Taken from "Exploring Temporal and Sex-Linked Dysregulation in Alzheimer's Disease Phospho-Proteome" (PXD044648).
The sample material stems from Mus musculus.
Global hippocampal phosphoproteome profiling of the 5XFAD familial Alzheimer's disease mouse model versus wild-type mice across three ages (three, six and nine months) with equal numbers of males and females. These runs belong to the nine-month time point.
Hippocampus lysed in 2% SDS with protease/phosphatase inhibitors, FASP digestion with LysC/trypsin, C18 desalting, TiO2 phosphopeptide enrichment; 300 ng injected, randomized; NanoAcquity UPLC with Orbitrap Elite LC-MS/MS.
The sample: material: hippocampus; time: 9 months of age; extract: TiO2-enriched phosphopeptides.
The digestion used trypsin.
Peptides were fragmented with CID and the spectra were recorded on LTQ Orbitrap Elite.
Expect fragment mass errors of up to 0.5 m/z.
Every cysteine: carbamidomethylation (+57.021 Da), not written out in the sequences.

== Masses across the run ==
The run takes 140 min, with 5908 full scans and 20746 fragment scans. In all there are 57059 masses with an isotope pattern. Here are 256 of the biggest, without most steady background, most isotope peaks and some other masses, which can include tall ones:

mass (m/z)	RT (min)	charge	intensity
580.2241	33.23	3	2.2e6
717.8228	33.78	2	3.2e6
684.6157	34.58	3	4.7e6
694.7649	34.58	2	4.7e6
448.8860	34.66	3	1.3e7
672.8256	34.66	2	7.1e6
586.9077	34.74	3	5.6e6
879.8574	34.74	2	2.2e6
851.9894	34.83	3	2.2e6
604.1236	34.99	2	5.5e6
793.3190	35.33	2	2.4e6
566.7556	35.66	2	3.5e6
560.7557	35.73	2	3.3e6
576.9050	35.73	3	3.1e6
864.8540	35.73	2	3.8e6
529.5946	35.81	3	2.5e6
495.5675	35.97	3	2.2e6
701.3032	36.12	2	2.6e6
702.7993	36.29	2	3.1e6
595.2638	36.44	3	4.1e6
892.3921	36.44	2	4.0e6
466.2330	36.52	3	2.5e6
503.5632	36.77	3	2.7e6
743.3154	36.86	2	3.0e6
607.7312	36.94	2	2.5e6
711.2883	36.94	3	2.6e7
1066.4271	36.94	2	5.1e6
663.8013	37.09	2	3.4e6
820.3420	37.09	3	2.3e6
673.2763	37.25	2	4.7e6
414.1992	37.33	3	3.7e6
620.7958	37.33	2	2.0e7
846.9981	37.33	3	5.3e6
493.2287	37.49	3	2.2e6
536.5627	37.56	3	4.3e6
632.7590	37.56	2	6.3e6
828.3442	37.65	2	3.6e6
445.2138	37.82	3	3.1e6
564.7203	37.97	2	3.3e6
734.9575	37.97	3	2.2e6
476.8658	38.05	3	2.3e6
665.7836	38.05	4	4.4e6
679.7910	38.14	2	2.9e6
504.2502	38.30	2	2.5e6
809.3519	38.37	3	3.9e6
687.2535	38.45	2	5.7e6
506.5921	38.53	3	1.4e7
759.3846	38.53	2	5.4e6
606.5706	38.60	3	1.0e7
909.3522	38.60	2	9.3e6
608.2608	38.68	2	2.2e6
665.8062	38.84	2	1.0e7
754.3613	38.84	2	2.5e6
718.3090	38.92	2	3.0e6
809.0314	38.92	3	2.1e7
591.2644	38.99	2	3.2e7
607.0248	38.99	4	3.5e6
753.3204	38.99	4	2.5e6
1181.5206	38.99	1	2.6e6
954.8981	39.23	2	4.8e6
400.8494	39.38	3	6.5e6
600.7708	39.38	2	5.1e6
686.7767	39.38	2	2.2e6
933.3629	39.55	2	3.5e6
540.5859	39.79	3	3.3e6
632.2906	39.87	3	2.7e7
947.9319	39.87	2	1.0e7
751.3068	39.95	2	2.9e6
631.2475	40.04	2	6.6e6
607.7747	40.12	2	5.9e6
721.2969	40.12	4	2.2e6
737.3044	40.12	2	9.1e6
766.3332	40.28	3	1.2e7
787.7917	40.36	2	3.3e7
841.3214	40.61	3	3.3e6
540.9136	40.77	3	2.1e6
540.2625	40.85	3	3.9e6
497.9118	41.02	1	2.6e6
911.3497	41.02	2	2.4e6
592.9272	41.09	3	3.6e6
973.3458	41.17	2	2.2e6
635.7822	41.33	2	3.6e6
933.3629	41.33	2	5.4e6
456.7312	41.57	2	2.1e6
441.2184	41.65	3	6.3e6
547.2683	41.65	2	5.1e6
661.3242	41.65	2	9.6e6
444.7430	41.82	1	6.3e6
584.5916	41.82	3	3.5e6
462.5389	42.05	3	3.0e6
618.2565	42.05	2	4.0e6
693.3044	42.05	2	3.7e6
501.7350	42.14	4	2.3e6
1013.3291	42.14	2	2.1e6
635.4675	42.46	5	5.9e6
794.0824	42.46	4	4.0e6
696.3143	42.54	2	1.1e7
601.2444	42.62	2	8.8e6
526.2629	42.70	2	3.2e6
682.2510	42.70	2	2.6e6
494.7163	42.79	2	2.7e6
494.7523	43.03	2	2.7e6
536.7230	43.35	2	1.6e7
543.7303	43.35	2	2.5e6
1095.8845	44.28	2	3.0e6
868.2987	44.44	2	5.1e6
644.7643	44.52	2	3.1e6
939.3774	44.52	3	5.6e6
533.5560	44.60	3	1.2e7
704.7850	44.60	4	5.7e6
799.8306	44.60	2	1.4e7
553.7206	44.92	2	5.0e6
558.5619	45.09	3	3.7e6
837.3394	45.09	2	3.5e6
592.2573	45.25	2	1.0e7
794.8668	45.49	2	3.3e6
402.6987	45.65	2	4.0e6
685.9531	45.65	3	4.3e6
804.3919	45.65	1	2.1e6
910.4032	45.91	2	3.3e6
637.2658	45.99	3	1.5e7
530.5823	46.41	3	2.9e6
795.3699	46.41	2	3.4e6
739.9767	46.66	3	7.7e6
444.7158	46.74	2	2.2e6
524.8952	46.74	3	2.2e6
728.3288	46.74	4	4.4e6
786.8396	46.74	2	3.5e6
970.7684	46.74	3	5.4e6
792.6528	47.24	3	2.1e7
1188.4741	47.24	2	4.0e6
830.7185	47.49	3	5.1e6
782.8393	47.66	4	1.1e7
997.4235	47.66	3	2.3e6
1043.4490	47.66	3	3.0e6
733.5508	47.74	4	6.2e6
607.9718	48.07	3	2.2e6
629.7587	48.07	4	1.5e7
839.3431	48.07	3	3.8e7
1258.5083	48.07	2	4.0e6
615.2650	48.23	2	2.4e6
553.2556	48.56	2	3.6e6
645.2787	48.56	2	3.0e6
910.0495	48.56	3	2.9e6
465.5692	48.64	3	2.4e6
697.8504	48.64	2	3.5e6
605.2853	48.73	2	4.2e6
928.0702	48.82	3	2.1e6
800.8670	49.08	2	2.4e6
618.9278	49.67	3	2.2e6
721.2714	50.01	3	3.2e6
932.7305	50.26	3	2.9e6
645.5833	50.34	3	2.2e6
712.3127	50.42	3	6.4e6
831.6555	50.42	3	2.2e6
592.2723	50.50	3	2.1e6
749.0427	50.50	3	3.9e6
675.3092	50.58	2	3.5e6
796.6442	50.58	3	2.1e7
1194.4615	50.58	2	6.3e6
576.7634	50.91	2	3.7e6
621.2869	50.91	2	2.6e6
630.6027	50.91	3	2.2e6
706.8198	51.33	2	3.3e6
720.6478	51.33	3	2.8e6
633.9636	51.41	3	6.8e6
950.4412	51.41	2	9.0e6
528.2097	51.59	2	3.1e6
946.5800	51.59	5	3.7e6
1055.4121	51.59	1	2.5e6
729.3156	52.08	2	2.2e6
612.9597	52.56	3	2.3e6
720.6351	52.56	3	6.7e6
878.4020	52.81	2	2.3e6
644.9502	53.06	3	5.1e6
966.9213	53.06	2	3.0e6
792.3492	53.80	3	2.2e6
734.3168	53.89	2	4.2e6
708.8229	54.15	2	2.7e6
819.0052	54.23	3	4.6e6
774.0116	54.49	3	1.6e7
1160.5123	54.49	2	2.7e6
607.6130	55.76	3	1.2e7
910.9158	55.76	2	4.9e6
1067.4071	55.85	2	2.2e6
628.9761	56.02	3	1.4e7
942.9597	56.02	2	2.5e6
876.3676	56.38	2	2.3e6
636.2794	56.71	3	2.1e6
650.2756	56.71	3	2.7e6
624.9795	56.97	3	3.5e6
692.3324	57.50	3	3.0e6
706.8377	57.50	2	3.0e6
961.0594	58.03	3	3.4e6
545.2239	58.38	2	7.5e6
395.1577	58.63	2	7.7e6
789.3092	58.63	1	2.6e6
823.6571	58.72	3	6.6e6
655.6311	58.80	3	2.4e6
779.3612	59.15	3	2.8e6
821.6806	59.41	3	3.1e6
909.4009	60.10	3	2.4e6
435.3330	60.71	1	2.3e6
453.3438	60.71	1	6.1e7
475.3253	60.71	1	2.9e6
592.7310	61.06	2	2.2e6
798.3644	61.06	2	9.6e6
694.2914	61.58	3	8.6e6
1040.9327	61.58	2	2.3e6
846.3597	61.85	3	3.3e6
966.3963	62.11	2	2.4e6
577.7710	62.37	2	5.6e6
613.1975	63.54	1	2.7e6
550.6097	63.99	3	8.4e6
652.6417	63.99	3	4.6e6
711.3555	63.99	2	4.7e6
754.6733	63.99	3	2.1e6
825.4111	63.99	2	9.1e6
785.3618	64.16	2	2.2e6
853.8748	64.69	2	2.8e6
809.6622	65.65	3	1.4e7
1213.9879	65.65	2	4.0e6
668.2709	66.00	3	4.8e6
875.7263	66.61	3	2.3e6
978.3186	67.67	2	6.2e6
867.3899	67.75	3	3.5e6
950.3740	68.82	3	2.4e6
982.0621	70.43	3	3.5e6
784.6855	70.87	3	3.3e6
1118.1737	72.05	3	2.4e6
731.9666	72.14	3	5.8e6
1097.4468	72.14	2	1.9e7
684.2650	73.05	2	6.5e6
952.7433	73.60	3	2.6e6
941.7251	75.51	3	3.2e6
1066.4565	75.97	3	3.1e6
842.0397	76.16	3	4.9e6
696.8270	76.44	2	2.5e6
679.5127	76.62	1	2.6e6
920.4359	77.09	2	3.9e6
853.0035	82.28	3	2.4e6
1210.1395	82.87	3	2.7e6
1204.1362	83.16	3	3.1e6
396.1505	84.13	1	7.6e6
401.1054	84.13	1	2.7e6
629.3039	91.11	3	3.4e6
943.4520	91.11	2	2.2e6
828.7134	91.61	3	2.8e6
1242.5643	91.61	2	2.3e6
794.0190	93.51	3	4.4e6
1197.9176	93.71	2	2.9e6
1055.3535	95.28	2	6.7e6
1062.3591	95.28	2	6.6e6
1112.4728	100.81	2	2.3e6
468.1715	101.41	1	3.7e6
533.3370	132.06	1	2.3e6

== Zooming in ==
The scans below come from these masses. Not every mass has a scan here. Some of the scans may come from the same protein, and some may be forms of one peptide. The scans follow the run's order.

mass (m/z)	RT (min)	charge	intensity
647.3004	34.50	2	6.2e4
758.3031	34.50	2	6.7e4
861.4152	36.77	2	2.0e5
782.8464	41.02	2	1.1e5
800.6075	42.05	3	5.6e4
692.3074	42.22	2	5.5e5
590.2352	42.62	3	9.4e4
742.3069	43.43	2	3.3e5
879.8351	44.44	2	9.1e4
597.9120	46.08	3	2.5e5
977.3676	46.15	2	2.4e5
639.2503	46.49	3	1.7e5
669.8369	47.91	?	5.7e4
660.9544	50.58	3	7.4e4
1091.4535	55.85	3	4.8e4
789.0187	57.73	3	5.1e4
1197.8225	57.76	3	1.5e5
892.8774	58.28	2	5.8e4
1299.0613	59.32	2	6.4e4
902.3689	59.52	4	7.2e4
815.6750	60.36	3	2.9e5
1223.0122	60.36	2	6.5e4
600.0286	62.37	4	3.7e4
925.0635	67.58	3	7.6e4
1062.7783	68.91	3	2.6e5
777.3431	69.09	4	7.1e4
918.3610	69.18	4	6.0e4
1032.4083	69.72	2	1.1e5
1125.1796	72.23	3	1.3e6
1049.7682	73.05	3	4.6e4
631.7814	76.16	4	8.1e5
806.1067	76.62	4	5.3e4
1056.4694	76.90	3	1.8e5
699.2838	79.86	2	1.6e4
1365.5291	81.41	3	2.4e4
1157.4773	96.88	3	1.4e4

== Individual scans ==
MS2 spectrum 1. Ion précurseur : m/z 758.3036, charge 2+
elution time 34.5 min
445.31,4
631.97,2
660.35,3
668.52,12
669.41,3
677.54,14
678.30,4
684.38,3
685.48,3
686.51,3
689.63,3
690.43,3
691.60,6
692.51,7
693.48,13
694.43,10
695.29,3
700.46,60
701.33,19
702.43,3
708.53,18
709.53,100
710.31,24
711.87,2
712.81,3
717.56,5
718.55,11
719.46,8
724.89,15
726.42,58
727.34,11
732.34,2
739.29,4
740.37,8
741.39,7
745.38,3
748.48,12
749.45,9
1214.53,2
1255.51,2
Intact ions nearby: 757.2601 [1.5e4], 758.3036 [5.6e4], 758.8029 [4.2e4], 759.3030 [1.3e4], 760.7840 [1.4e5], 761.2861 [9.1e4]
Leading candidate: HM(+15.99)QM(+15.99)S(+79.97)SQEALNK (likely, 70%); alternatively HM(+15.99)QM(+15.99)SS(+79.97)QEALNK (unlikely, 30%)
Peak identities (best match): y4 445.31; y6-H2O 684.38; precursor-H3PO4++ 709.53; y10-NH3 1214.53; b10 1255.51

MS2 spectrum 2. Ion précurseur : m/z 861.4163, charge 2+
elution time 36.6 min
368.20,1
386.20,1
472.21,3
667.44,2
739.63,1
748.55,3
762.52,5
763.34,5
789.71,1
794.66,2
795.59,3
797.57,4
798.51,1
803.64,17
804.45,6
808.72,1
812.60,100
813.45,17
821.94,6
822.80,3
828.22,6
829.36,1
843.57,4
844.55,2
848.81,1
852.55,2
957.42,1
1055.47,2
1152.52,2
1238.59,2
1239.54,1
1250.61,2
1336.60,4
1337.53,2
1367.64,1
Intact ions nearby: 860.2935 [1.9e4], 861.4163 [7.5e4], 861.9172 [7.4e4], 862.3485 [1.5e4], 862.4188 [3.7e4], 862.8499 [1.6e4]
Leading candidate: KKEPAISSQNS(+79.97)PEAR (possible, 60%); alternatively KKEPAISS(+79.97)QNSPEAR (unlikely, 15%); alternatively KKEPAIS(+79.97)SQNSPEAR (unlikely, 15%)
Peak identities (best match): y4 472.21; b6 667.44; y14-H3PO4++ 748.55; y14++ 797.57; precursor-H3PO4++ 812.60; y9-H3PO4 957.42; b11-H3PO4 1152.52; y12-H3PO4 1238.59; b11 1250.61; y12 1336.60; y12 isotope 1337.53; y13-H3PO4 1367.64

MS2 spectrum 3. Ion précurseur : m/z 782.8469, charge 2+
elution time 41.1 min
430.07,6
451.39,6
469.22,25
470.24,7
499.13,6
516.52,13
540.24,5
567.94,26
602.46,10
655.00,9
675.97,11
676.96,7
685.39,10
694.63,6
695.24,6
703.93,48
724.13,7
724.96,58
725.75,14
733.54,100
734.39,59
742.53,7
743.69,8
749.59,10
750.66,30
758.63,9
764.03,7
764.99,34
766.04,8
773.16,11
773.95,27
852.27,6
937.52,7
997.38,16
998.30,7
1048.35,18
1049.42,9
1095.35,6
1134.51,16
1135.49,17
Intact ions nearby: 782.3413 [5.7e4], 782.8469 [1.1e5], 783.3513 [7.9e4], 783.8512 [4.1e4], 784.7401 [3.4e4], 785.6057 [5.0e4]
Leading candidate: GTPSSSPVS(+79.97)PQESPK (likely, 65%); alternatively GTPSSSPVSPQES(+79.97)PK (unlikely, 25%)
Peak identities (best match): b5 430.07; b6-H2O 499.13; y6 685.39; b8-H2O 695.24; y13++ 703.93; precursor-H3PO4++ 733.54; precursor-H2O++ 773.95; y9 1048.35; y9 isotope 1049.42; y10 1135.49

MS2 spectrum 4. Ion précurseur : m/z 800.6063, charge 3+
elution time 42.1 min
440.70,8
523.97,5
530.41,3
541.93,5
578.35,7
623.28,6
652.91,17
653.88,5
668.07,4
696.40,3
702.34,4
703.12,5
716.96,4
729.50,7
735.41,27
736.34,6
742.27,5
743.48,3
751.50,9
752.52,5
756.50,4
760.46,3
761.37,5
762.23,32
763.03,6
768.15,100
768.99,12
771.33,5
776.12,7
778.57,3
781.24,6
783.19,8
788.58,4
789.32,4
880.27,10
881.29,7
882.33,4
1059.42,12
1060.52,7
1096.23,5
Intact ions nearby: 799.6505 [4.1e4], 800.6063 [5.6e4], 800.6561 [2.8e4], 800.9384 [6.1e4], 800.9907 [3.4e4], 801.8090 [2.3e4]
Leading candidate: KKGS(+79.97)LDS(+79.97)DNDDS(+79.97)DCPYSEK (possible, 50%); alternatively KKGSLDSDNDDS(+79.97)DCPY(+79.97)S(+79.97)EK (unlikely, 5%); alternatively something unlisted (possible, 45%)
Peak identities (best match): y9-H3PO4++ 541.93; y5 623.28; b12++ 751.50; b13-H3PO4++ 760.46; precursor-H3PO4+++ 768.15; y6 783.19; y7-H2O or b14-H2O++ 880.27

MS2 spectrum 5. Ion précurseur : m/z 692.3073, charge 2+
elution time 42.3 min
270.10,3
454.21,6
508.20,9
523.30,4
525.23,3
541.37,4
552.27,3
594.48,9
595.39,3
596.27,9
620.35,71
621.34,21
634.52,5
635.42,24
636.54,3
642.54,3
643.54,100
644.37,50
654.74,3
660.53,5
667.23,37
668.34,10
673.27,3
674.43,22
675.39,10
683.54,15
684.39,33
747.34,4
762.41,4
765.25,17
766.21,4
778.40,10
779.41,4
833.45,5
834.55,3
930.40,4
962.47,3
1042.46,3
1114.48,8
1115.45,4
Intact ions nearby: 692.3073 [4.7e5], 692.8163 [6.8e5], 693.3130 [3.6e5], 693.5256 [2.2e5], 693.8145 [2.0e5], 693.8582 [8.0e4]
Leading candidate: RLPSS(+79.97)PASPS(+79.97)PK (likely, 70%); alternatively RLPSSPAS(+79.97)PS(+79.97)PK (unlikely, 25%)
Peak identities (best match): b2 270.10; b4 454.21; y4 508.20; b5-H3PO4 523.30; b6-H3PO4 620.35; precursor-H3PO4++ 643.54; precursor-H2O++ 683.54; b8-H3PO4 778.40; b8-H3PO4 isotope 779.41; y8 930.40; b10-H3PO4 1042.46; y10 1114.48; y10 isotope 1115.45

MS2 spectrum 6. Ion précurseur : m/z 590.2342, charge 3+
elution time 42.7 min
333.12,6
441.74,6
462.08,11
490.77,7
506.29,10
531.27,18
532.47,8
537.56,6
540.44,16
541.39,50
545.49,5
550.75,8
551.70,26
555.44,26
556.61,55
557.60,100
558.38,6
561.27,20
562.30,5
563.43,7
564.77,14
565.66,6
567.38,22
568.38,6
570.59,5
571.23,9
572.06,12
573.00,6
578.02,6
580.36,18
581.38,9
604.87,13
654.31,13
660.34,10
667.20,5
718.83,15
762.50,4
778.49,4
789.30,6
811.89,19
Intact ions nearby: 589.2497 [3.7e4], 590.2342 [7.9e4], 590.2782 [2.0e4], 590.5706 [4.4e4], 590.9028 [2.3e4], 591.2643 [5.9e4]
Leading candidate: DHSSQS(+79.97)EEEVVEGEK (possible, 40%); alternatively DHS(+79.97)SQSEEEVVEGEK (unlikely, 30%); alternatively DHSS(+79.97)QSEEEVVEGEK (unlikely, 30%)
Peak identities (best match): y3 333.12; b8-H3PO4++ 441.74; y4 462.08; b8++ 490.77; b9-H3PO4++ 506.29; b9++ or b5 555.44; precursor-H3PO4+++ 557.60; y5 561.27; y5 isotope 562.30; b10++ 604.87; b11++ 654.31; y6 660.34; b12++ 718.83; y14-H3PO4++ 778.49; y7 789.30; b14++ 811.89

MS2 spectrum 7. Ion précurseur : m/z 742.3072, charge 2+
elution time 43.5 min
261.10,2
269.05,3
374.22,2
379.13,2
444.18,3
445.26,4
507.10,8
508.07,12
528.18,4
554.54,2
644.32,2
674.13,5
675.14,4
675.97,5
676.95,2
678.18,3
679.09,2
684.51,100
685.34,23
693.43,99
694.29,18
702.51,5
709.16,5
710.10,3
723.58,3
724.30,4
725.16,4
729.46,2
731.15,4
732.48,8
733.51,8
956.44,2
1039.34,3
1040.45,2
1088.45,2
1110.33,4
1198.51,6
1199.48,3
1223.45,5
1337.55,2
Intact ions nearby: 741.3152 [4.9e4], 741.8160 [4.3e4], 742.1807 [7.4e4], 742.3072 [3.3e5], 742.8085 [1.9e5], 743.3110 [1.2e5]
Leading candidate: HMQMS(+79.97)SQEALNK (likely, 75%); alternatively HMQMSS(+79.97)QEALNK (unlikely, 25%)
Peak identities (best match): y2 261.10; b2 269.05; y3 374.22; b3-H2O 379.13; y4 445.26; b4 528.18; b5-NH3 678.18; precursor-H3PO4++ 693.43; y6 702.51; precursor-H2O++ 733.51; y8 956.44; b8 1039.34; b8 isotope 1040.45; b9 1110.33; y10-NH3 1198.51; y10-NH3 isotope 1199.48; b10 1223.45; b11 1337.55

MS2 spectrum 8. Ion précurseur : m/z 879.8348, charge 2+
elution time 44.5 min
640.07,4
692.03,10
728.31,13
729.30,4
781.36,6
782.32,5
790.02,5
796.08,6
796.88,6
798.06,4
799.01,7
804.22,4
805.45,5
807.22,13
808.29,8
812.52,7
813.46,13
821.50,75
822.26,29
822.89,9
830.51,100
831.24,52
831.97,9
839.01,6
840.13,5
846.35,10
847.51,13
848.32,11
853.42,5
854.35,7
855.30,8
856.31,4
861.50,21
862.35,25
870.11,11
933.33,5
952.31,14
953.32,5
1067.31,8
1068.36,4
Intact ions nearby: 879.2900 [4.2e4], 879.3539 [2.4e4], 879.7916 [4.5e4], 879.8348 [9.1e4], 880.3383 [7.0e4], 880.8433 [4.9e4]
Leading candidate: MFSNPDN(+0.98)GS(+79.97)PAM(+15.99)THR (possible, 45%); alternatively something unlisted (possible, 55%)
Peak identities: y6 728.31; y6 isotope 729.30; b7 807.22; b7 isotope 808.29; precursor-H3PO4++ 830.51; y8-H3PO4 854.35; b9-H3PO4 933.33; y8 952.31; y8 isotope 953.32; y9 1067.31; y9 isotope 1068.36

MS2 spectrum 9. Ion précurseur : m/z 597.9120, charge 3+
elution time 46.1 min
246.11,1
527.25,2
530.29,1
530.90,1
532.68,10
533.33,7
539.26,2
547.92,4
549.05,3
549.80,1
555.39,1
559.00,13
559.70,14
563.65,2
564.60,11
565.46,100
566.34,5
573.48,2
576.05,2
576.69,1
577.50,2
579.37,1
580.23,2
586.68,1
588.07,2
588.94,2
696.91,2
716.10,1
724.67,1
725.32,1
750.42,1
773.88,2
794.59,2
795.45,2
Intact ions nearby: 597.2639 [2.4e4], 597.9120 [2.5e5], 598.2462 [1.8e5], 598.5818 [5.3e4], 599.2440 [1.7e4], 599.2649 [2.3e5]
Leading candidate: GWRPS(+79.97)SREDS(+79.97)VEAR (possible, 55%); alternatively GWRPSS(+79.97)REDS(+79.97)VEAR (unlikely, 30%); alternatively something unlisted (unlikely, 15%)
Peak identities (best match): y9++ 564.60; precursor-H3PO4+++ 565.46; y11++ 696.91

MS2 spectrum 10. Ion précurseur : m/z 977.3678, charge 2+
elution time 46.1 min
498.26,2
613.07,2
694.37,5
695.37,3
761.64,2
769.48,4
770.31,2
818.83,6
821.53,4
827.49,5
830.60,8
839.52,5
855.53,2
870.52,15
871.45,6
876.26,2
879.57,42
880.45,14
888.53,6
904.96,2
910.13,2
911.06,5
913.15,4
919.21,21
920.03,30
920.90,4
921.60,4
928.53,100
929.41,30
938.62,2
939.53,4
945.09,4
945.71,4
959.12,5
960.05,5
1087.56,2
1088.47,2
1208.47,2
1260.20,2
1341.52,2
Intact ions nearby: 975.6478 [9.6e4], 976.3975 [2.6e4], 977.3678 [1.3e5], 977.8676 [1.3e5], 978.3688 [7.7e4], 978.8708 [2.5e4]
Leading candidate: SDDS(+79.97)KSS(+79.97)S(+79.97)PEPVTHLK (possible, 50%); alternatively SDDS(+79.97)KS(+79.97)SS(+79.97)PEPVTHLK (unlikely, 30%); alternatively something unlisted (unlikely, 20%)
Peak identities (best match): y4 498.26; b5 613.07; y6 694.37; y6 isotope 695.37; y13++ 818.83; y14-H3PO4++ 827.49; b15-H3PO4++ 855.53; y14++ 876.26; precursor-H3PO4++ 928.53; y9 1087.56; b10 1260.20; y11 1341.52

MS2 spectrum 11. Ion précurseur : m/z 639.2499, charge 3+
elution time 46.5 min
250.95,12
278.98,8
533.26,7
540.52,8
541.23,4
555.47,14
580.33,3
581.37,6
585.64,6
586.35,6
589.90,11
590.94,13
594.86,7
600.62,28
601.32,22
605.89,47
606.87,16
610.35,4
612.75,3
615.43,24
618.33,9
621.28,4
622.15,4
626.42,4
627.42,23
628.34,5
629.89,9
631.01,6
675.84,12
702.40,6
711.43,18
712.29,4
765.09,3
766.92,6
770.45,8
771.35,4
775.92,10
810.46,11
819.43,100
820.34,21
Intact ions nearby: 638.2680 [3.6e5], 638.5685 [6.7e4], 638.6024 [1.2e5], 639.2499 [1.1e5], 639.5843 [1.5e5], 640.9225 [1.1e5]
Leading candidate: DYSEADGLSERTT(+79.97)PS(+79.97)K (unlikely, 35%); alternatively DYSEADGLS(+79.97)ERTT(+79.97)PSK (unlikely, 20%); alternatively DYSEADGLS(+79.97)ERTTPS(+79.97)K (unlikely, 15%); alternatively DYSEADGLSERT(+79.97)T(+79.97)PSK (unlikely, 15%); alternatively something unlisted (unlikely, 15%)
Peak identities (best match): b2 278.98; y8++ 533.26; y9++ 589.90; y10++ 618.33; y11++ 675.84; y12++ 711.43; y14-H3PO4++ 770.45; y13++ 775.92; y14-H2O++ 810.46; y14++ 819.43

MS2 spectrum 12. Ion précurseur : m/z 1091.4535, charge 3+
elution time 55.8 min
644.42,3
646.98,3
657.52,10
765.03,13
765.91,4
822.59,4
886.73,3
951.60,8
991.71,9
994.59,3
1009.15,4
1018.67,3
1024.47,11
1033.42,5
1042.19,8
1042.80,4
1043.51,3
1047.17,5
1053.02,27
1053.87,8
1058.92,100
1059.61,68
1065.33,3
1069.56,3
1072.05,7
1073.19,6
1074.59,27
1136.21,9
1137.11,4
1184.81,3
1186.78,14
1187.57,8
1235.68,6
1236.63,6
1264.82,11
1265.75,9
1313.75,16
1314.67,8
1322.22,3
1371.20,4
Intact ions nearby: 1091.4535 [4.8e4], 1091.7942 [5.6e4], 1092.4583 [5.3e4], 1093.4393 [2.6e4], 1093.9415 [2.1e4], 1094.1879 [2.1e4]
Leading candidate: SDAEEDGVTGS(+79.97)QDEEDSKPKAEEDEILNR (likely, 80%); alternatively SDAEEDGVT(+79.97)GSQDEEDSKPKAEEDEILNR (unlikely, 5%)
Peak identities (best match): y5 644.42; y11++ 657.52; y13++ 765.03; y14++ 822.59; y27-H3PO4+++ 991.71; y17++ 1009.15; y27+++ 1024.47; precursor-H3PO4+++ 1058.92; y20-H3PO4++ 1136.21; y21-H3PO4++ 1186.78; y21++ 1235.68; y23-H3PO4++ 1264.82; y11 or y23++ 1313.75; y24-H3PO4++ 1322.22

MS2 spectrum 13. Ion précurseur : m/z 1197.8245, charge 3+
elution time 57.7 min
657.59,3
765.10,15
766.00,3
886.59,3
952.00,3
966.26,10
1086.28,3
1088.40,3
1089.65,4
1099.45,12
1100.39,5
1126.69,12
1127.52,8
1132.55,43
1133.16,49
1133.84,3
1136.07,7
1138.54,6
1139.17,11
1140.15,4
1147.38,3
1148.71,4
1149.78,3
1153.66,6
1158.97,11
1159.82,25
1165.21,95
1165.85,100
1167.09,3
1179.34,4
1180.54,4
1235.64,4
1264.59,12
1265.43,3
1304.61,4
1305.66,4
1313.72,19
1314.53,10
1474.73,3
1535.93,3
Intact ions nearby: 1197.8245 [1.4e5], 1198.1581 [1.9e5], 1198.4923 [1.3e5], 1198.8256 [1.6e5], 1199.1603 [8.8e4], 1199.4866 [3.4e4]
Leading candidate: (-17.03)-QKS(+79.97)DAEEDGVTGS(+79.97)QDEEDSKPKAEEDEILNR (possible, 60%); alternatively (-17.03)-QKS(+79.97)DAEEDGVTGSQDEEDS(+79.97)KPKAEEDEILNR (unlikely, 10%); alternatively (-17.03)-QKS(+79.97)DAEEDGVT(+79.97)GSQDEEDSKPKAEEDEILNR (unlikely, 5%); alternatively (-17.03)-QKSDAEEDGVT(+79.97)GS(+79.97)QDEEDSKPKAEEDEILNR (unlikely, 5%); alternatively something unlisted (unlikely, 20%)
Peak identities (best match): y11++ 657.59; y13++ 765.10; b8 966.26; y9 1088.40; y20-H3PO4++ 1136.07; precursor-H3PO4+++ 1165.21; y21++ 1235.64; y23-H3PO4++ 1264.59; y23-H2O++ 1304.61; y11 or y23++ 1313.72; b26++ 1474.73; y27++ 1535.93

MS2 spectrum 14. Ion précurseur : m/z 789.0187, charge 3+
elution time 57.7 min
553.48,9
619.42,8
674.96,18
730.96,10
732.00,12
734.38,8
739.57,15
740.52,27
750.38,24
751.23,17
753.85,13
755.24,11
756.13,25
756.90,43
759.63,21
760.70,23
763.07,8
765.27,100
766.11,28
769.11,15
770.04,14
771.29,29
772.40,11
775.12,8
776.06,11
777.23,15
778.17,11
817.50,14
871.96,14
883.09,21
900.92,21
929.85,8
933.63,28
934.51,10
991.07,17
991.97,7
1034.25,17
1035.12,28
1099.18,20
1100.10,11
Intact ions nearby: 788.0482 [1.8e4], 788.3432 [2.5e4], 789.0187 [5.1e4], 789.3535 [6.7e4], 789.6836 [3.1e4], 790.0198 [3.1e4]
Leading candidate: APESDTGDEDQDQERDAVFLK (probable, 90%)
Peak identities: y9++ 553.48; y11++ 674.96; b14-H2O++ 750.38; b8-H2O 755.24; b14++ or y20-H2O+++ 759.63; y20+++ 765.27; y15++ 883.09; y16++ 933.63; y17++ 991.07; y19++ 1099.18

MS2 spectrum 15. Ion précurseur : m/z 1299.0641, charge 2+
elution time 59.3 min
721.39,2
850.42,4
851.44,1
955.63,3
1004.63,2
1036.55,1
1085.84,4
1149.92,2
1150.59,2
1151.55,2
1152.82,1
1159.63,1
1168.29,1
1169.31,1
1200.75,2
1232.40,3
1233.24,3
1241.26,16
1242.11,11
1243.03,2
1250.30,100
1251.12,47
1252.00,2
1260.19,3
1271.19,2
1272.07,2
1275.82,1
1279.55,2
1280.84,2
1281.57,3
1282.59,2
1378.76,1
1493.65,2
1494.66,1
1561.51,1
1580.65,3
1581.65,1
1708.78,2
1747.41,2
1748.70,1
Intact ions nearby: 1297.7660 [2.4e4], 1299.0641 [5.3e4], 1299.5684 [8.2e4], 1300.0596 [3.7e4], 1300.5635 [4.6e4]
Leading candidate: ISENYS(+79.97)DKSDVENADESSSSILK (possible, 50%); alternatively IS(+79.97)ENYSDKSDVENADESSSSILK (unlikely, 25%); alternatively ISENY(+79.97)SDKSDVENADESSSSILK (unlikely, 20%)
Peak identities (best match): y7 721.39; y8 850.42; y8 isotope 851.44; y11 1150.59; y11 isotope 1151.55; precursor-H3PO4++ 1250.30; y15 1580.65; y15 isotope 1581.65

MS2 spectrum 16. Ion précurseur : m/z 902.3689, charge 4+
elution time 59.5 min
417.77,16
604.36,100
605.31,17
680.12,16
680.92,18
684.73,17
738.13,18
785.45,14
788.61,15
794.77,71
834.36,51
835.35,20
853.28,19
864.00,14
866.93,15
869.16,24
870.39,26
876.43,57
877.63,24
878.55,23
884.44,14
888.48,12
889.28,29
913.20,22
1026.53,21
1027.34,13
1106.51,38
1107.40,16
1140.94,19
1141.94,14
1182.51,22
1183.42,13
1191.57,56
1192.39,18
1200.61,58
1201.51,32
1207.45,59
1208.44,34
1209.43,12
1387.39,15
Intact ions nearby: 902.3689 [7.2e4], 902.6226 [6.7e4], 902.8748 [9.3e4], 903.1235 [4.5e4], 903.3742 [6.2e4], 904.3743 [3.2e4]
Leading candidate: GPSSQEDESGGLEDS(+79.97)PDRGACSTPEM(+15.99)PQFESVK (possible, 40%); alternatively GPSS(+79.97)QEDESGGLEDSPDRGACSTPEM(+15.99)PQFESVK (unlikely, 15%); alternatively GPS(+79.97)SQEDESGGLEDSPDRGACSTPEM(+15.99)PQFESVK (unlikely, 15%); alternatively GPSSQEDES(+79.97)GGLEDSPDRGACSTPEM(+15.99)PQFESVK (unlikely, 15%)
Peak identities (best match): y7++ 417.77; y10++ 604.36; y7 834.36; b17++ 884.44; a9 889.28; b20++ or y18++ 1026.53; b21++ 1106.51; b22-H2O++ 1140.94; b23-H2O++ 1191.57; b23++ 1200.61; y10 1207.45; y10 isotope 1208.44; b26++ 1387.39

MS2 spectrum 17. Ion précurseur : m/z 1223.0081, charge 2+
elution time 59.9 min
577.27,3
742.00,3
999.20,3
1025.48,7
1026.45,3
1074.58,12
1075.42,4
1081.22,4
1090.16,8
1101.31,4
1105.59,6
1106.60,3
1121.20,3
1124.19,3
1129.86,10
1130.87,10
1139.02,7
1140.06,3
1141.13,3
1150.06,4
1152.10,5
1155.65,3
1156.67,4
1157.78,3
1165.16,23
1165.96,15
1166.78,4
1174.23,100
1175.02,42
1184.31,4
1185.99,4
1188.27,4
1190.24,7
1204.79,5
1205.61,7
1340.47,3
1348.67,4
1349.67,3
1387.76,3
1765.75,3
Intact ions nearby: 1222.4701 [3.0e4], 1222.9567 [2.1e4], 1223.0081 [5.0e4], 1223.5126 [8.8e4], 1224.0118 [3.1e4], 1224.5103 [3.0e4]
Leading candidate: APES(+79.97)DTGDEDQDQERDAVFLK (likely, 70%); alternatively APESDT(+79.97)GDEDQDQERDAVFLK (unlikely, 20%)
Peak identities (best match): y5 577.27; b10-H3PO4 999.20; y18-H3PO4++ 1025.48; y18++ 1074.58; y19-H3PO4++ 1090.16; y9 1105.59; y9 isotope 1106.60; y19-H2O++ 1129.86; precursor-H3PO4++ 1174.23; b12 1340.47; y11 1348.67; y11 isotope 1349.67

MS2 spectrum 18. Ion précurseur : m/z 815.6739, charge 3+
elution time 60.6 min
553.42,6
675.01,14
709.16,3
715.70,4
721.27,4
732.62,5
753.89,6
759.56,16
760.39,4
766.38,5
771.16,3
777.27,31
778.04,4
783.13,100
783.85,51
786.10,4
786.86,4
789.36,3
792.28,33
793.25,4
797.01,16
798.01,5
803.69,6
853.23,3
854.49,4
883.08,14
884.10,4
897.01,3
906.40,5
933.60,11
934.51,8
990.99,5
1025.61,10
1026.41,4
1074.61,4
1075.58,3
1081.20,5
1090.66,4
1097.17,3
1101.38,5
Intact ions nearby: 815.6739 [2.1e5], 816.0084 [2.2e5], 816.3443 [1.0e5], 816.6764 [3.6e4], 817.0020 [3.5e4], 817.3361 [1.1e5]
Against scan 14, the neutral mass is about 79.97 Da heavier. Shared peaks include that scan's y11++, y15++, y16++ and y17++. Shifted by that mass, divided by the ion's charge: scan 14's y20+++ to 792.28.
Leading candidate: APES(+79.97)DTGDEDQDQERDAVFLK (confident, 98%)
Peak identities: y11++ 675.01; y20-H3PO4+++ or y19+++ 759.56; precursor-H3PO4+++ 783.13; y20+++ 792.28; y13++ 797.01; b8 853.23; y14++ 854.49; y15++ 883.08; y16++ 933.60; y17++ 990.99; y18-H3PO4++ 1025.61; y18++ 1074.61

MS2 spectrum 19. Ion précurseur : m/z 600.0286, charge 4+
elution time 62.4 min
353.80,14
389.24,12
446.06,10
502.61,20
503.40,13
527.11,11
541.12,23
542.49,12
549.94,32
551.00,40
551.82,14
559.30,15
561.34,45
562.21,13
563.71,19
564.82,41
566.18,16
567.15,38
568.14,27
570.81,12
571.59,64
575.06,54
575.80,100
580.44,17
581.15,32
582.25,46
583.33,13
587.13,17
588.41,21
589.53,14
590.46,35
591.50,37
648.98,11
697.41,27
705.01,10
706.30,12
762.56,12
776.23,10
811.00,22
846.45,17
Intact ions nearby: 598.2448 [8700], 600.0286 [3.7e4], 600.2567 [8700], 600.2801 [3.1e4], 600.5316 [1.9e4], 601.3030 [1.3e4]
Leading candidate: KHGGGGIVANLS(+79.97)EQS(+79.97)LKDGVDR (probable, 90%)
Peak identities: b8++ 353.80; y3 389.24; y4 or b10++ 446.06; y13+++ 541.12; y5 561.34; y5 isotope 562.21; y14+++ or y10-H3PO4++ 564.82; precursor-H3PO4++++ 575.80; y11++ 697.41; y12-H3PO4++ 705.01; b8 706.30; y13++ 811.00

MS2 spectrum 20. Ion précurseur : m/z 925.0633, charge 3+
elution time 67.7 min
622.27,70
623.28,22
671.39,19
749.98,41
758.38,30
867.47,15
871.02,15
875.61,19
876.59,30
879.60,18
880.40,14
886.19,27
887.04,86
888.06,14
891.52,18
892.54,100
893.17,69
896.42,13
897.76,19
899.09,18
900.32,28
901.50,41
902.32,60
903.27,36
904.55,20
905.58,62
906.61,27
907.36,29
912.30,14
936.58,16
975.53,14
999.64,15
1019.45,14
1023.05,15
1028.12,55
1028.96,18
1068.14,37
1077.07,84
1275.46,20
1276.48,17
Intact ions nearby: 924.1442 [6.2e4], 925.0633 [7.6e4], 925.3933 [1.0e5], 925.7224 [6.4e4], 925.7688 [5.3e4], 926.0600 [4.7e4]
Leading candidate: GPPEGSETM(+15.99)PYIDES(+79.97)PTMSPQLSAR (possible, 45%); alternatively GPPEGSETM(+15.99)PYIDESPTMS(+79.97)PQLSAR (unlikely, 10%); alternatively something unlisted (possible, 45%)
Peak identities (best match): y6 671.39; y13++ 749.98; y7 758.38; precursor-H3PO4+++ 892.54; b9 902.32; b9 isotope 903.27; y16++ 936.58; b12 1275.46; b12 isotope 1276.48

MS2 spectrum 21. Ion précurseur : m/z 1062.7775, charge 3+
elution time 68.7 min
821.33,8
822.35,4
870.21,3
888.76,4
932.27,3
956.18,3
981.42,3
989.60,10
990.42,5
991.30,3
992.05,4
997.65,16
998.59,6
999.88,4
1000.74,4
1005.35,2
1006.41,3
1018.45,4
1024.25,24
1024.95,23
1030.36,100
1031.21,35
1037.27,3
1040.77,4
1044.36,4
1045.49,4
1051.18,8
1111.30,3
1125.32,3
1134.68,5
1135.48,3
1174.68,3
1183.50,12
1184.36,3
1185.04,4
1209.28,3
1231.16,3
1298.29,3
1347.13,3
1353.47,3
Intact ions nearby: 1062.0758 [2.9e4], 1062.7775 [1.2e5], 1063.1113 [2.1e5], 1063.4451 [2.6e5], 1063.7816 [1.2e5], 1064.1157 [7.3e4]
Leading candidate: KYSDVEVPASVTGHSFASDGDS(+79.97)GTCS(+79.97)PLR (possible, 60%); alternatively KYSDVEVPASVTGHSFASDGDSGT(+79.97)CS(+79.97)PLR (unlikely, 15%); alternatively KYSDVEVPASVTGHSFASDGDS(+79.97)GT(+79.97)CSPLR (unlikely, 5%); alternatively something unlisted (unlikely, 20%)
Peak identities (best match): b7 821.33; b7 isotope 822.35; y7 870.21; b19++ or b9 989.60; y18-H2O++ or y18-NH3++ 997.65; y18++ 1006.41; precursor-H3PO4+++ 1030.36; y8 1037.27; y10-H3PO4 1111.30; y22++ 1183.50; y10 1209.28; y25++ 1347.13

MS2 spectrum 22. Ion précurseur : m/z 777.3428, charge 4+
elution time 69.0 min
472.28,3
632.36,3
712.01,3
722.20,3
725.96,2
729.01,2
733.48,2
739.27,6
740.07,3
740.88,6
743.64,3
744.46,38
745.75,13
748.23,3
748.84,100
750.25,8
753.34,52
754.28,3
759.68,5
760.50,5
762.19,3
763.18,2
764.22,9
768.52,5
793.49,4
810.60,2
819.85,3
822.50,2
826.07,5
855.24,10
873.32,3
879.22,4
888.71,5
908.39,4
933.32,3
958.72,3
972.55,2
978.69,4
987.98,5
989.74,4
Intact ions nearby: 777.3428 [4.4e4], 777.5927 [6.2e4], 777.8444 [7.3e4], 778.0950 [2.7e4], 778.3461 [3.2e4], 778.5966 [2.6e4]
Leading candidate: none found

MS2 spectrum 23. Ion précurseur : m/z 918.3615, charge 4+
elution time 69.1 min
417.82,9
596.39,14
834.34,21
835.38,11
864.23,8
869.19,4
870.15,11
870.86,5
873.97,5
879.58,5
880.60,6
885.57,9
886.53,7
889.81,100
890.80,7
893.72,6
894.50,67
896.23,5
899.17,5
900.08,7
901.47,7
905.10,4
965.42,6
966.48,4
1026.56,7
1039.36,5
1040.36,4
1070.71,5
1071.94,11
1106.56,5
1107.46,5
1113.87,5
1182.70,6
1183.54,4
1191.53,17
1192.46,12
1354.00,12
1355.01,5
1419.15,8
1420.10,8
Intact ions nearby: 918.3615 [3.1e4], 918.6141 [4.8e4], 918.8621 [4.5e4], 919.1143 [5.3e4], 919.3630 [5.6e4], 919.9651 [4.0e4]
Leading candidate: GPSS(+79.97)QEDESGGLEDS(+79.97)PDRGACSTPEMPQFESVK (unlikely, 10%); alternatively GPS(+79.97)SQEDESGGLEDS(+79.97)PDRGACSTPEMPQFESVK (unlikely, 10%); alternatively GPSSQEDESGGLEDS(+79.97)PDRGACST(+79.97)PEMPQFESVK (unlikely, 10%); alternatively GPSSQEDESGGLEDS(+79.97)PDRGACS(+79.97)TPEMPQFESVK (unlikely, 5%); alternatively something unlisted (likely, 65%)
Peak identities (best match): y7++ 417.82; y10++ 596.39; y7 834.34; y7 isotope 835.38; b9-H3PO4 899.17; y8 965.42; y8 isotope 966.48; y10 1191.53; y10 isotope 1192.46; b26++ 1419.15

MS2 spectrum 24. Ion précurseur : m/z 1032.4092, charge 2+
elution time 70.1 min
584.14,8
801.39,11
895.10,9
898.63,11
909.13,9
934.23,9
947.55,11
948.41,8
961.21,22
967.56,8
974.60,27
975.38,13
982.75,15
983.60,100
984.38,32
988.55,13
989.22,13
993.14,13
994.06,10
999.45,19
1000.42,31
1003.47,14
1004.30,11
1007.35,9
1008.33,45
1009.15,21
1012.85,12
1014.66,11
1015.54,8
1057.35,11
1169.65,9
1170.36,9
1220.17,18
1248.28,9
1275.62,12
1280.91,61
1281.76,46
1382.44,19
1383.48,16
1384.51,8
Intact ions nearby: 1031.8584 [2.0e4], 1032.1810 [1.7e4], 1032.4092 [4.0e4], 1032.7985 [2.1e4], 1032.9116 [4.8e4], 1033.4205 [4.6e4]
Leading candidate: GISQS(+79.97)EPDLSCMTANMDK (possible, 60%); alternatively GIS(+79.97)QSEPDLSCMTANMDK (unlikely, 30%)
Peak identities (best match): b6-H3PO4 584.14; y16-H3PO4++ 898.63; y16++ 947.55; precursor-H3PO4++ 983.60; b9 1007.35; y9 1057.35; y10 1170.36; y12 1382.44; y12 isotope 1383.48

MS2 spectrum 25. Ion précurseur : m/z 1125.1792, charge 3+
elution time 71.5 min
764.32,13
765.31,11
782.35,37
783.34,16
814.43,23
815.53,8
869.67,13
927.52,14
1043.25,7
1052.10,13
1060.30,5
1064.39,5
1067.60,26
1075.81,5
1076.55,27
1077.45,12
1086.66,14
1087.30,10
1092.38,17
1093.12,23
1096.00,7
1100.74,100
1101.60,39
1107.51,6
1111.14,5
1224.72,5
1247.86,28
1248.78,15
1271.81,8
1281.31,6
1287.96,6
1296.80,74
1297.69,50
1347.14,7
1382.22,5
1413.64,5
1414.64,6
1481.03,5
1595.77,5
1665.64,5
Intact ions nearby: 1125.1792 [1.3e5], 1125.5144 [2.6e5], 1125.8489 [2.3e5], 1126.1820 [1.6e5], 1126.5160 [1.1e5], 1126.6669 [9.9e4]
Leading candidate: SPPDQSAVPNT(+79.97)PPST(+79.97)PVKLEEDLPQEPTSR (possible, 50%); alternatively SPPDQSAVPNT(+79.97)PPS(+79.97)TPVKLEEDLPQEPTSR (unlikely, 25%); alternatively something unlisted (unlikely, 25%)
Peak identities (best match): b8-H2O 764.32; b8 782.35; b8 isotope 783.34; y7 814.43; y7 isotope 815.53; y15++ 869.67; y8 927.52; y18-H2O++ 1043.25; y18++ 1052.10; b11-H3PO4 1076.55; b11-H3PO4 isotope 1077.45; y19++ 1100.74; y22-H3PO4++ or y21++ 1247.86; b23-H2O++ or b12 1271.81; y22++ 1296.80; y12 1413.64

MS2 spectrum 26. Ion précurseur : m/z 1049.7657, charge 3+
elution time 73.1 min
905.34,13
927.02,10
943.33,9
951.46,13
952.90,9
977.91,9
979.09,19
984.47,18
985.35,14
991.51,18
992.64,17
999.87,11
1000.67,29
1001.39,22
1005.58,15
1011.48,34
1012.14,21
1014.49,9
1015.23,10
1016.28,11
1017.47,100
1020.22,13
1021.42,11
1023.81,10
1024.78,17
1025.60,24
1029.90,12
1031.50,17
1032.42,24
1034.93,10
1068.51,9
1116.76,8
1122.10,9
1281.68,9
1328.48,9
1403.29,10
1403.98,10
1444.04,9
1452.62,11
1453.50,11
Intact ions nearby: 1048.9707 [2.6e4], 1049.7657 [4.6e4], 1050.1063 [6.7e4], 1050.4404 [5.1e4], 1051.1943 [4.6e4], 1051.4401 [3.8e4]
Leading candidate: LEETEVRS(+79.97)VAS(+79.97)NQSEMEYSSLQDMPK (unlikely, 20%); alternatively LEETEVRS(+79.97)VASNQS(+79.97)EMEYSSLQDMPK (unlikely, 20%); alternatively LEETEVRSVAS(+79.97)NQS(+79.97)EMEYSSLQDMPK (unlikely, 15%); alternatively LEET(+79.97)EVRSVASNQS(+79.97)EMEYSSLQDMPK (unlikely, 10%); alternatively something unlisted (unlikely, 35%)
Peak identities (best match): y8 905.34; b16-H3PO4++ 927.02; b17-H3PO4++ 991.51; precursor-H3PO4+++ 1017.47; b9-H3PO4 1025.60; y9 1068.51; b19-H3PO4++ 1116.76; b18++ 1122.10; y11 1328.48

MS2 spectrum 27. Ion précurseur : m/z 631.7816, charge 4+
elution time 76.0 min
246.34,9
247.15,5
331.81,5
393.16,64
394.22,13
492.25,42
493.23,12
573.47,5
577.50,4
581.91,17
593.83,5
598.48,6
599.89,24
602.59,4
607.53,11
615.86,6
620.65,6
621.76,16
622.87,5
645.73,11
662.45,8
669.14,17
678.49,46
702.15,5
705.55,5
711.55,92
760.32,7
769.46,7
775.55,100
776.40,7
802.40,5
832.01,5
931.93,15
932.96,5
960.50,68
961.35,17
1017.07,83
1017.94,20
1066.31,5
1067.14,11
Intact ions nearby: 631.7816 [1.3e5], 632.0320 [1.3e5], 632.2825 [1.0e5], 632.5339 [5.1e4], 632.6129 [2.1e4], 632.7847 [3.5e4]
Leading candidate: S(+79.97)LPELDRDKSDS(+79.97)ETEGLVFAR (unlikely, 35%); alternatively S(+79.97)LPELDRDKSDSET(+79.97)EGLVFAR (unlikely, 20%); alternatively S(+79.97)LPELDRDKS(+79.97)DSETEGLVFAR (unlikely, 15%); alternatively SLPELDRDKS(+79.97)DS(+79.97)ETEGLVFAR (unlikely, 10%); alternatively something unlisted (unlikely, 20%)
Peak identities (best match): y2 246.34; y6++ 331.81; y3 393.16; y3 isotope 394.22; y4 492.25; y4 isotope 493.23; precursor-H3PO4++++ 607.53; b15+++ 621.76; b17-H3PO4+++ 645.73; y6 662.45; b11++ 669.14; b17+++ 678.49; b18+++ 711.55; b15++ 931.93; b16++ 960.50; b17++ 1017.07; b18++ 1066.31

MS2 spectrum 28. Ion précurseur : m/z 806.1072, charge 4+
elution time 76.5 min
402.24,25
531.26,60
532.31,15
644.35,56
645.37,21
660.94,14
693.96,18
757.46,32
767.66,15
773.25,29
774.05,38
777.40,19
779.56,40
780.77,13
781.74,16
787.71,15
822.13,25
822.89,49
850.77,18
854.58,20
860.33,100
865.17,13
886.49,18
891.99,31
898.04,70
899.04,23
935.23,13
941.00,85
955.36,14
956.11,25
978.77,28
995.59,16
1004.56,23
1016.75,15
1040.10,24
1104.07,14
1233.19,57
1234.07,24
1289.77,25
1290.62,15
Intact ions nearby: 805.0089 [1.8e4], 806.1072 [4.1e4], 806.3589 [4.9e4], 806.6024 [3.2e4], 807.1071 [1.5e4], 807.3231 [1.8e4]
Leading candidate: SVVNS(+79.97)PHHSTQS(+79.97)DTCPLAQEEILEINR (unlikely, 20%); alternatively SVVNS(+79.97)PHHS(+79.97)TQSDTCPLAQEEILEINR (unlikely, 15%); alternatively SVVNS(+79.97)PHHSTQSDT(+79.97)CPLAQEEILEINR (unlikely, 10%); alternatively S(+79.97)VVNS(+79.97)PHHSTQSDTCPLAQEEILEINR (unlikely, 10%); alternatively something unlisted (possible, 45%)
Peak identities (best match): y3 402.24; y4 531.26; y4 isotope 532.31; y5 644.35; y5 isotope 645.37; y6 757.46; b20+++ 779.56; precursor-H3PO4++++ 781.74; b22+++ 860.33; y7 886.49; b23+++ 898.04; b24+++ 941.00; b17-H3PO4++ 955.36; b17-H2O++ 995.59; b17++ 1004.56; b26+++ 1016.75; b19++ 1104.07; b21++ 1233.19; b22++ 1289.77

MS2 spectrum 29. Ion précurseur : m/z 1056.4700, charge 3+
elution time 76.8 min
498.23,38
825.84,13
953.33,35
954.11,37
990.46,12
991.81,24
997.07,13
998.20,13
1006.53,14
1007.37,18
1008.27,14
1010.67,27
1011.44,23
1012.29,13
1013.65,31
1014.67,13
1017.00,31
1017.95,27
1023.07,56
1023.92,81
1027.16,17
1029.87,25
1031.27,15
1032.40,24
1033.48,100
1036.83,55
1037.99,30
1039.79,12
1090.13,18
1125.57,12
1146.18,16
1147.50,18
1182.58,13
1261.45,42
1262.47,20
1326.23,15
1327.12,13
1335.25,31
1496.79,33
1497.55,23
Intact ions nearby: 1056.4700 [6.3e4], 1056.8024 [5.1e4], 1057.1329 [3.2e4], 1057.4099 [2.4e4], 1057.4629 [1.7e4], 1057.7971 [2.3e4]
Leading candidate: (+42.01)-MGSVS(+79.97)NQQFAGGCAKAAEKAPEEAPPDAAR (unlikely, 35%); alternatively WALSTEDANASDPS(+79.97)AEGTASPESDAQPLIR selected as M+1 (unlikely, 15%); alternatively (+42.01)-MGS(+79.97)VSNQQFAGGCAKAAEKAPEEAPPDAAR (unlikely, 10%); alternatively something unlisted (possible, 40%)
Peak identities (best match): y16++ 825.84; b8 954.11; b19++ 1023.07; precursor-H3PO4+++ 1023.92

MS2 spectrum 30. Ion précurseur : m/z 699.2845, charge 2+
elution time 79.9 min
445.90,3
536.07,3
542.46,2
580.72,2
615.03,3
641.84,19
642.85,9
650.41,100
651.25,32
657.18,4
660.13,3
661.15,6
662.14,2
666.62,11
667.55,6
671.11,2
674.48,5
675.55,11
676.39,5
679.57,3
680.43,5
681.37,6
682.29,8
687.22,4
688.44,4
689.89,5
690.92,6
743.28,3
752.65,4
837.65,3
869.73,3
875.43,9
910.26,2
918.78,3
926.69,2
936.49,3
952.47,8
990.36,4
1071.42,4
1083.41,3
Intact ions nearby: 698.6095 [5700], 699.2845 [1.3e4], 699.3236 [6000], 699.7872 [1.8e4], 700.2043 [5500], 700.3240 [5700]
Leading candidate: S(+79.97)FMNNWEVYK (probable, 90%)
Peak identities: precursor-H3PO4++ 650.41; b5-NH3 657.18; y7 952.47; b8-H3PO4 990.36; b8-NH3 1071.42; y8 1083.41

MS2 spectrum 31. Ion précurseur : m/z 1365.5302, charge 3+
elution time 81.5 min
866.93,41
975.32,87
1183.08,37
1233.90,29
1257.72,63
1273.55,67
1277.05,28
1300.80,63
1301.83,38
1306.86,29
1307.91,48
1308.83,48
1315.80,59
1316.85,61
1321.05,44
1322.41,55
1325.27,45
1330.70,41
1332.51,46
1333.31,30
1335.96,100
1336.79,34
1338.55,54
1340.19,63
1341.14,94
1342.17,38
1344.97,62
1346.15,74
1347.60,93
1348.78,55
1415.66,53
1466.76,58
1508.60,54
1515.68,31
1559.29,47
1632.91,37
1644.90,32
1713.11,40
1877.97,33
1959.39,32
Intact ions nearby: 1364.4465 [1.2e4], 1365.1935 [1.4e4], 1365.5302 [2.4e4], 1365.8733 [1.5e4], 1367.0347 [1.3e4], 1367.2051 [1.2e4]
Leading candidate: DAEEALDSFGGAPLDNSADDADADGPGDS(+79.97)GDGEDELEM(+15.99)TK (unlikely, 25%); alternatively DAEEALDSFGGAPLDNS(+79.97)ADDADADGPGDSGDGEDELEM(+15.99)TK (unlikely, 15%); alternatively DAEEALDSFGGAPLDNSADDADADGPGDSGDGEDELEM(+15.99)T(+79.97)K (unlikely, 10%); alternatively DAEEALDS(+79.97)FGGAPLDNSADDADADGPGDSGDGEDELEM(+15.99)TK (unlikely, 5%); alternatively something unlisted (possible, 45%)
Peak identities (best match): y16++ 866.93; b28++ 1344.97; y28++ 1466.76; y31++ 1559.29; y32++ 1632.91

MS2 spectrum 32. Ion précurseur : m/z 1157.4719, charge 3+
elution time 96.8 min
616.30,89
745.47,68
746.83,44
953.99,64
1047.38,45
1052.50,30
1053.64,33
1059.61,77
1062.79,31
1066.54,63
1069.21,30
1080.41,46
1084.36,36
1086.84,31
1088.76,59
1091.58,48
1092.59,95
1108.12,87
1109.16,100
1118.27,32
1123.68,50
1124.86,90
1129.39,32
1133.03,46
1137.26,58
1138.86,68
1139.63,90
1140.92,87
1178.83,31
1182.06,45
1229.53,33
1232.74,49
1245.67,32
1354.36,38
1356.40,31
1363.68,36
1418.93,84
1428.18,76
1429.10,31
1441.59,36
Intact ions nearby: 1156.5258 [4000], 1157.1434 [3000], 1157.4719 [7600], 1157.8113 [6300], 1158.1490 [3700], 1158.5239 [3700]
Leading candidate: DTVNN(+0.98)VDT(+79.97)SSSDFTMLQEMEEASLEPENEK (unlikely, 25%); alternatively DTVN(+0.98)NVDT(+79.97)SSSDFTMLQEMEEASLEPENEK (unlikely, 25%); alternatively something unlisted (possible, 50%)
Peak identities (best match): y5 616.30; y6 745.47; y16++ 953.99; precursor-H3PO4+++ 1124.86; y20++ or b21-H3PO4++ 1178.83; y23++ 1356.40; b24++ 1363.68; b25++ 1428.18

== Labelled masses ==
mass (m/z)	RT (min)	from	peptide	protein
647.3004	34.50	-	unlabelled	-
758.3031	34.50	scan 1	HM(+15.99)QM(+15.99)S(+79.97)SQEALNK (site uncertain)	Cacna1e
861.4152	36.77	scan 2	KKEPAISSQNS(+79.97)PEAR (site uncertain)	Tcea1
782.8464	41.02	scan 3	GTPSSSPVS(+79.97)PQESPK (site uncertain)	Sorbs1
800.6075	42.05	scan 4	KKGS(+79.97)LDS(+79.97)DNDDS(+79.97)DCPYSEK (uncertain)	Slc4a4, if the peptide is right
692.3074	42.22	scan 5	RLPSS(+79.97)PASPS(+79.97)PK (site uncertain)	Epb41l1
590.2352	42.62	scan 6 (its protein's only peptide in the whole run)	DHSSQS(+79.97)EEEVVEGEK (site uncertain)	Bnip3l (rests on one peptide)
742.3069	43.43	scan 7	HMQMS(+79.97)SQEALNK (site uncertain)	Cacna1e
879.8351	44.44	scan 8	MFSNPDN(+0.98)GS(+79.97)PAM(+15.99)THR (only a guess)	Slc4a4, if the peptide is right
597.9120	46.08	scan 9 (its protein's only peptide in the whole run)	GWRPS(+79.97)SREDS(+79.97)VEAR (site uncertain)	Chga (rests on one peptide)
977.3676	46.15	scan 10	SDDS(+79.97)KSS(+79.97)S(+79.97)PEPVTHLK (uncertain)	Arhgap1, if the peptide is right
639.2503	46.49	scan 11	DYSEADGLSERTT(+79.97)PS(+79.97)K (site uncertain)	Epb41l1
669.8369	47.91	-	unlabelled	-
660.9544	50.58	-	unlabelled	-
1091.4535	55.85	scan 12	SDAEEDGVTGS(+79.97)QDEEDSKPKAEEDEILNR (site uncertain)	Canx
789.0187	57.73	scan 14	APESDTGDEDQDQERDAVFLK	Epb41l1
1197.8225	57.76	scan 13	(-17.03)-QKS(+79.97)DAEEDGVTGS(+79.97)QDEEDSKPKAEEDEILNR (site uncertain)	Canx
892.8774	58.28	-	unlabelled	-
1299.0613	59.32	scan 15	ISENYS(+79.97)DKSDVENADESSSSILK (site uncertain)	Slc4a4
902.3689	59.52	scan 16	GPSSQEDESGGLEDS(+79.97)PDRGACSTPEM(+15.99)PQFESVK (site uncertain)	Epb41l1
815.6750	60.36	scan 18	APES(+79.97)DTGDEDQDQERDAVFLK	Epb41l1
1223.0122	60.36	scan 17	APES(+79.97)DTGDEDQDQERDAVFLK (site uncertain)	Epb41l1
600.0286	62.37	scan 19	KHGGGGIVANLS(+79.97)EQS(+79.97)LKDGVDR	Ppp1r7
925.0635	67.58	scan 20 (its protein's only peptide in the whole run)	GPPEGSETM(+15.99)PYIDES(+79.97)PTMSPQLSAR (only a guess)	Abr, if the peptide is right (rests on one peptide)
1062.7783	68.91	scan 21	KYSDVEVPASVTGHSFASDGDS(+79.97)GTCS(+79.97)PLR (uncertain)	Add1, if the peptide is right
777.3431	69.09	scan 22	unlabelled	-
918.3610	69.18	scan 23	GPSS(+79.97)QEDESGGLEDS(+79.97)PDRGACSTPEMPQFESVK (only a guess)	Epb41l1, if the peptide is right
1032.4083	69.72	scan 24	GISQS(+79.97)EPDLSCMTANMDK (site uncertain)	Cacna1e
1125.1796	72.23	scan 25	SPPDQSAVPNT(+79.97)PPST(+79.97)PVKLEEDLPQEPTSR (uncertain)	Add1, if the peptide is right
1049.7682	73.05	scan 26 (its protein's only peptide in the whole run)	LEETEVRS(+79.97)VAS(+79.97)NQSEMEYSSLQDMPK (only a guess)	Ccar2, if the peptide is right (rests on one peptide)
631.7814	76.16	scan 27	S(+79.97)LPELDRDKSDS(+79.97)ETEGLVFAR (only a guess)	Epb41l1, if the peptide is right
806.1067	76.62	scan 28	SVVNS(+79.97)PHHSTQS(+79.97)DTCPLAQEEILEINR (only a guess)	Kcnc1, if the peptide is right
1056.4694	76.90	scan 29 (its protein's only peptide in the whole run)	(+42.01)-MGSVS(+79.97)NQQFAGGCAKAAEKAPEEAPPDAAR (only a guess)	Lin28a, if the peptide is right (rests on one peptide)
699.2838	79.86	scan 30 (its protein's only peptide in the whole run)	S(+79.97)FMNNWEVYK	Pfkm (rests on one peptide)
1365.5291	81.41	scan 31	DAEEALDSFGGAPLDNSADDADADGPGDS(+79.97)GDGEDELEM(+15.99)TK (only a guess)	Kcnc1, if the peptide is right
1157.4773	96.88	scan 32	DTVNN(+0.98)VDT(+79.97)SSSDFTMLQEMEEASLEPENEK (only a guess)	Safb, if the peptide is right

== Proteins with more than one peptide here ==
- Scans 1, 7 and 24: 2 peptides of Voltage-dependent R-type calcium channel subunit alpha-1E (Cacna1e, Q61290). These scans cover residues 789-800 and 1047-1064 of its 2272 residues.
- Scans 5, 11, 14, 16, 17 and 18: 4 peptides of Erythrocyte membrane protein band 4.1 like 1 (Epb41l1, E9PV14). These scans cover residues 67-82, 536-547, 1252-1272 and 1340-1372 of its 1556 residues. Scans 23 and 27 may belong here too.
- Scans 12 and 13: 2 peptides of Calnexin (Canx, P35564). These scans cover residues 551-581 of its 591 residues.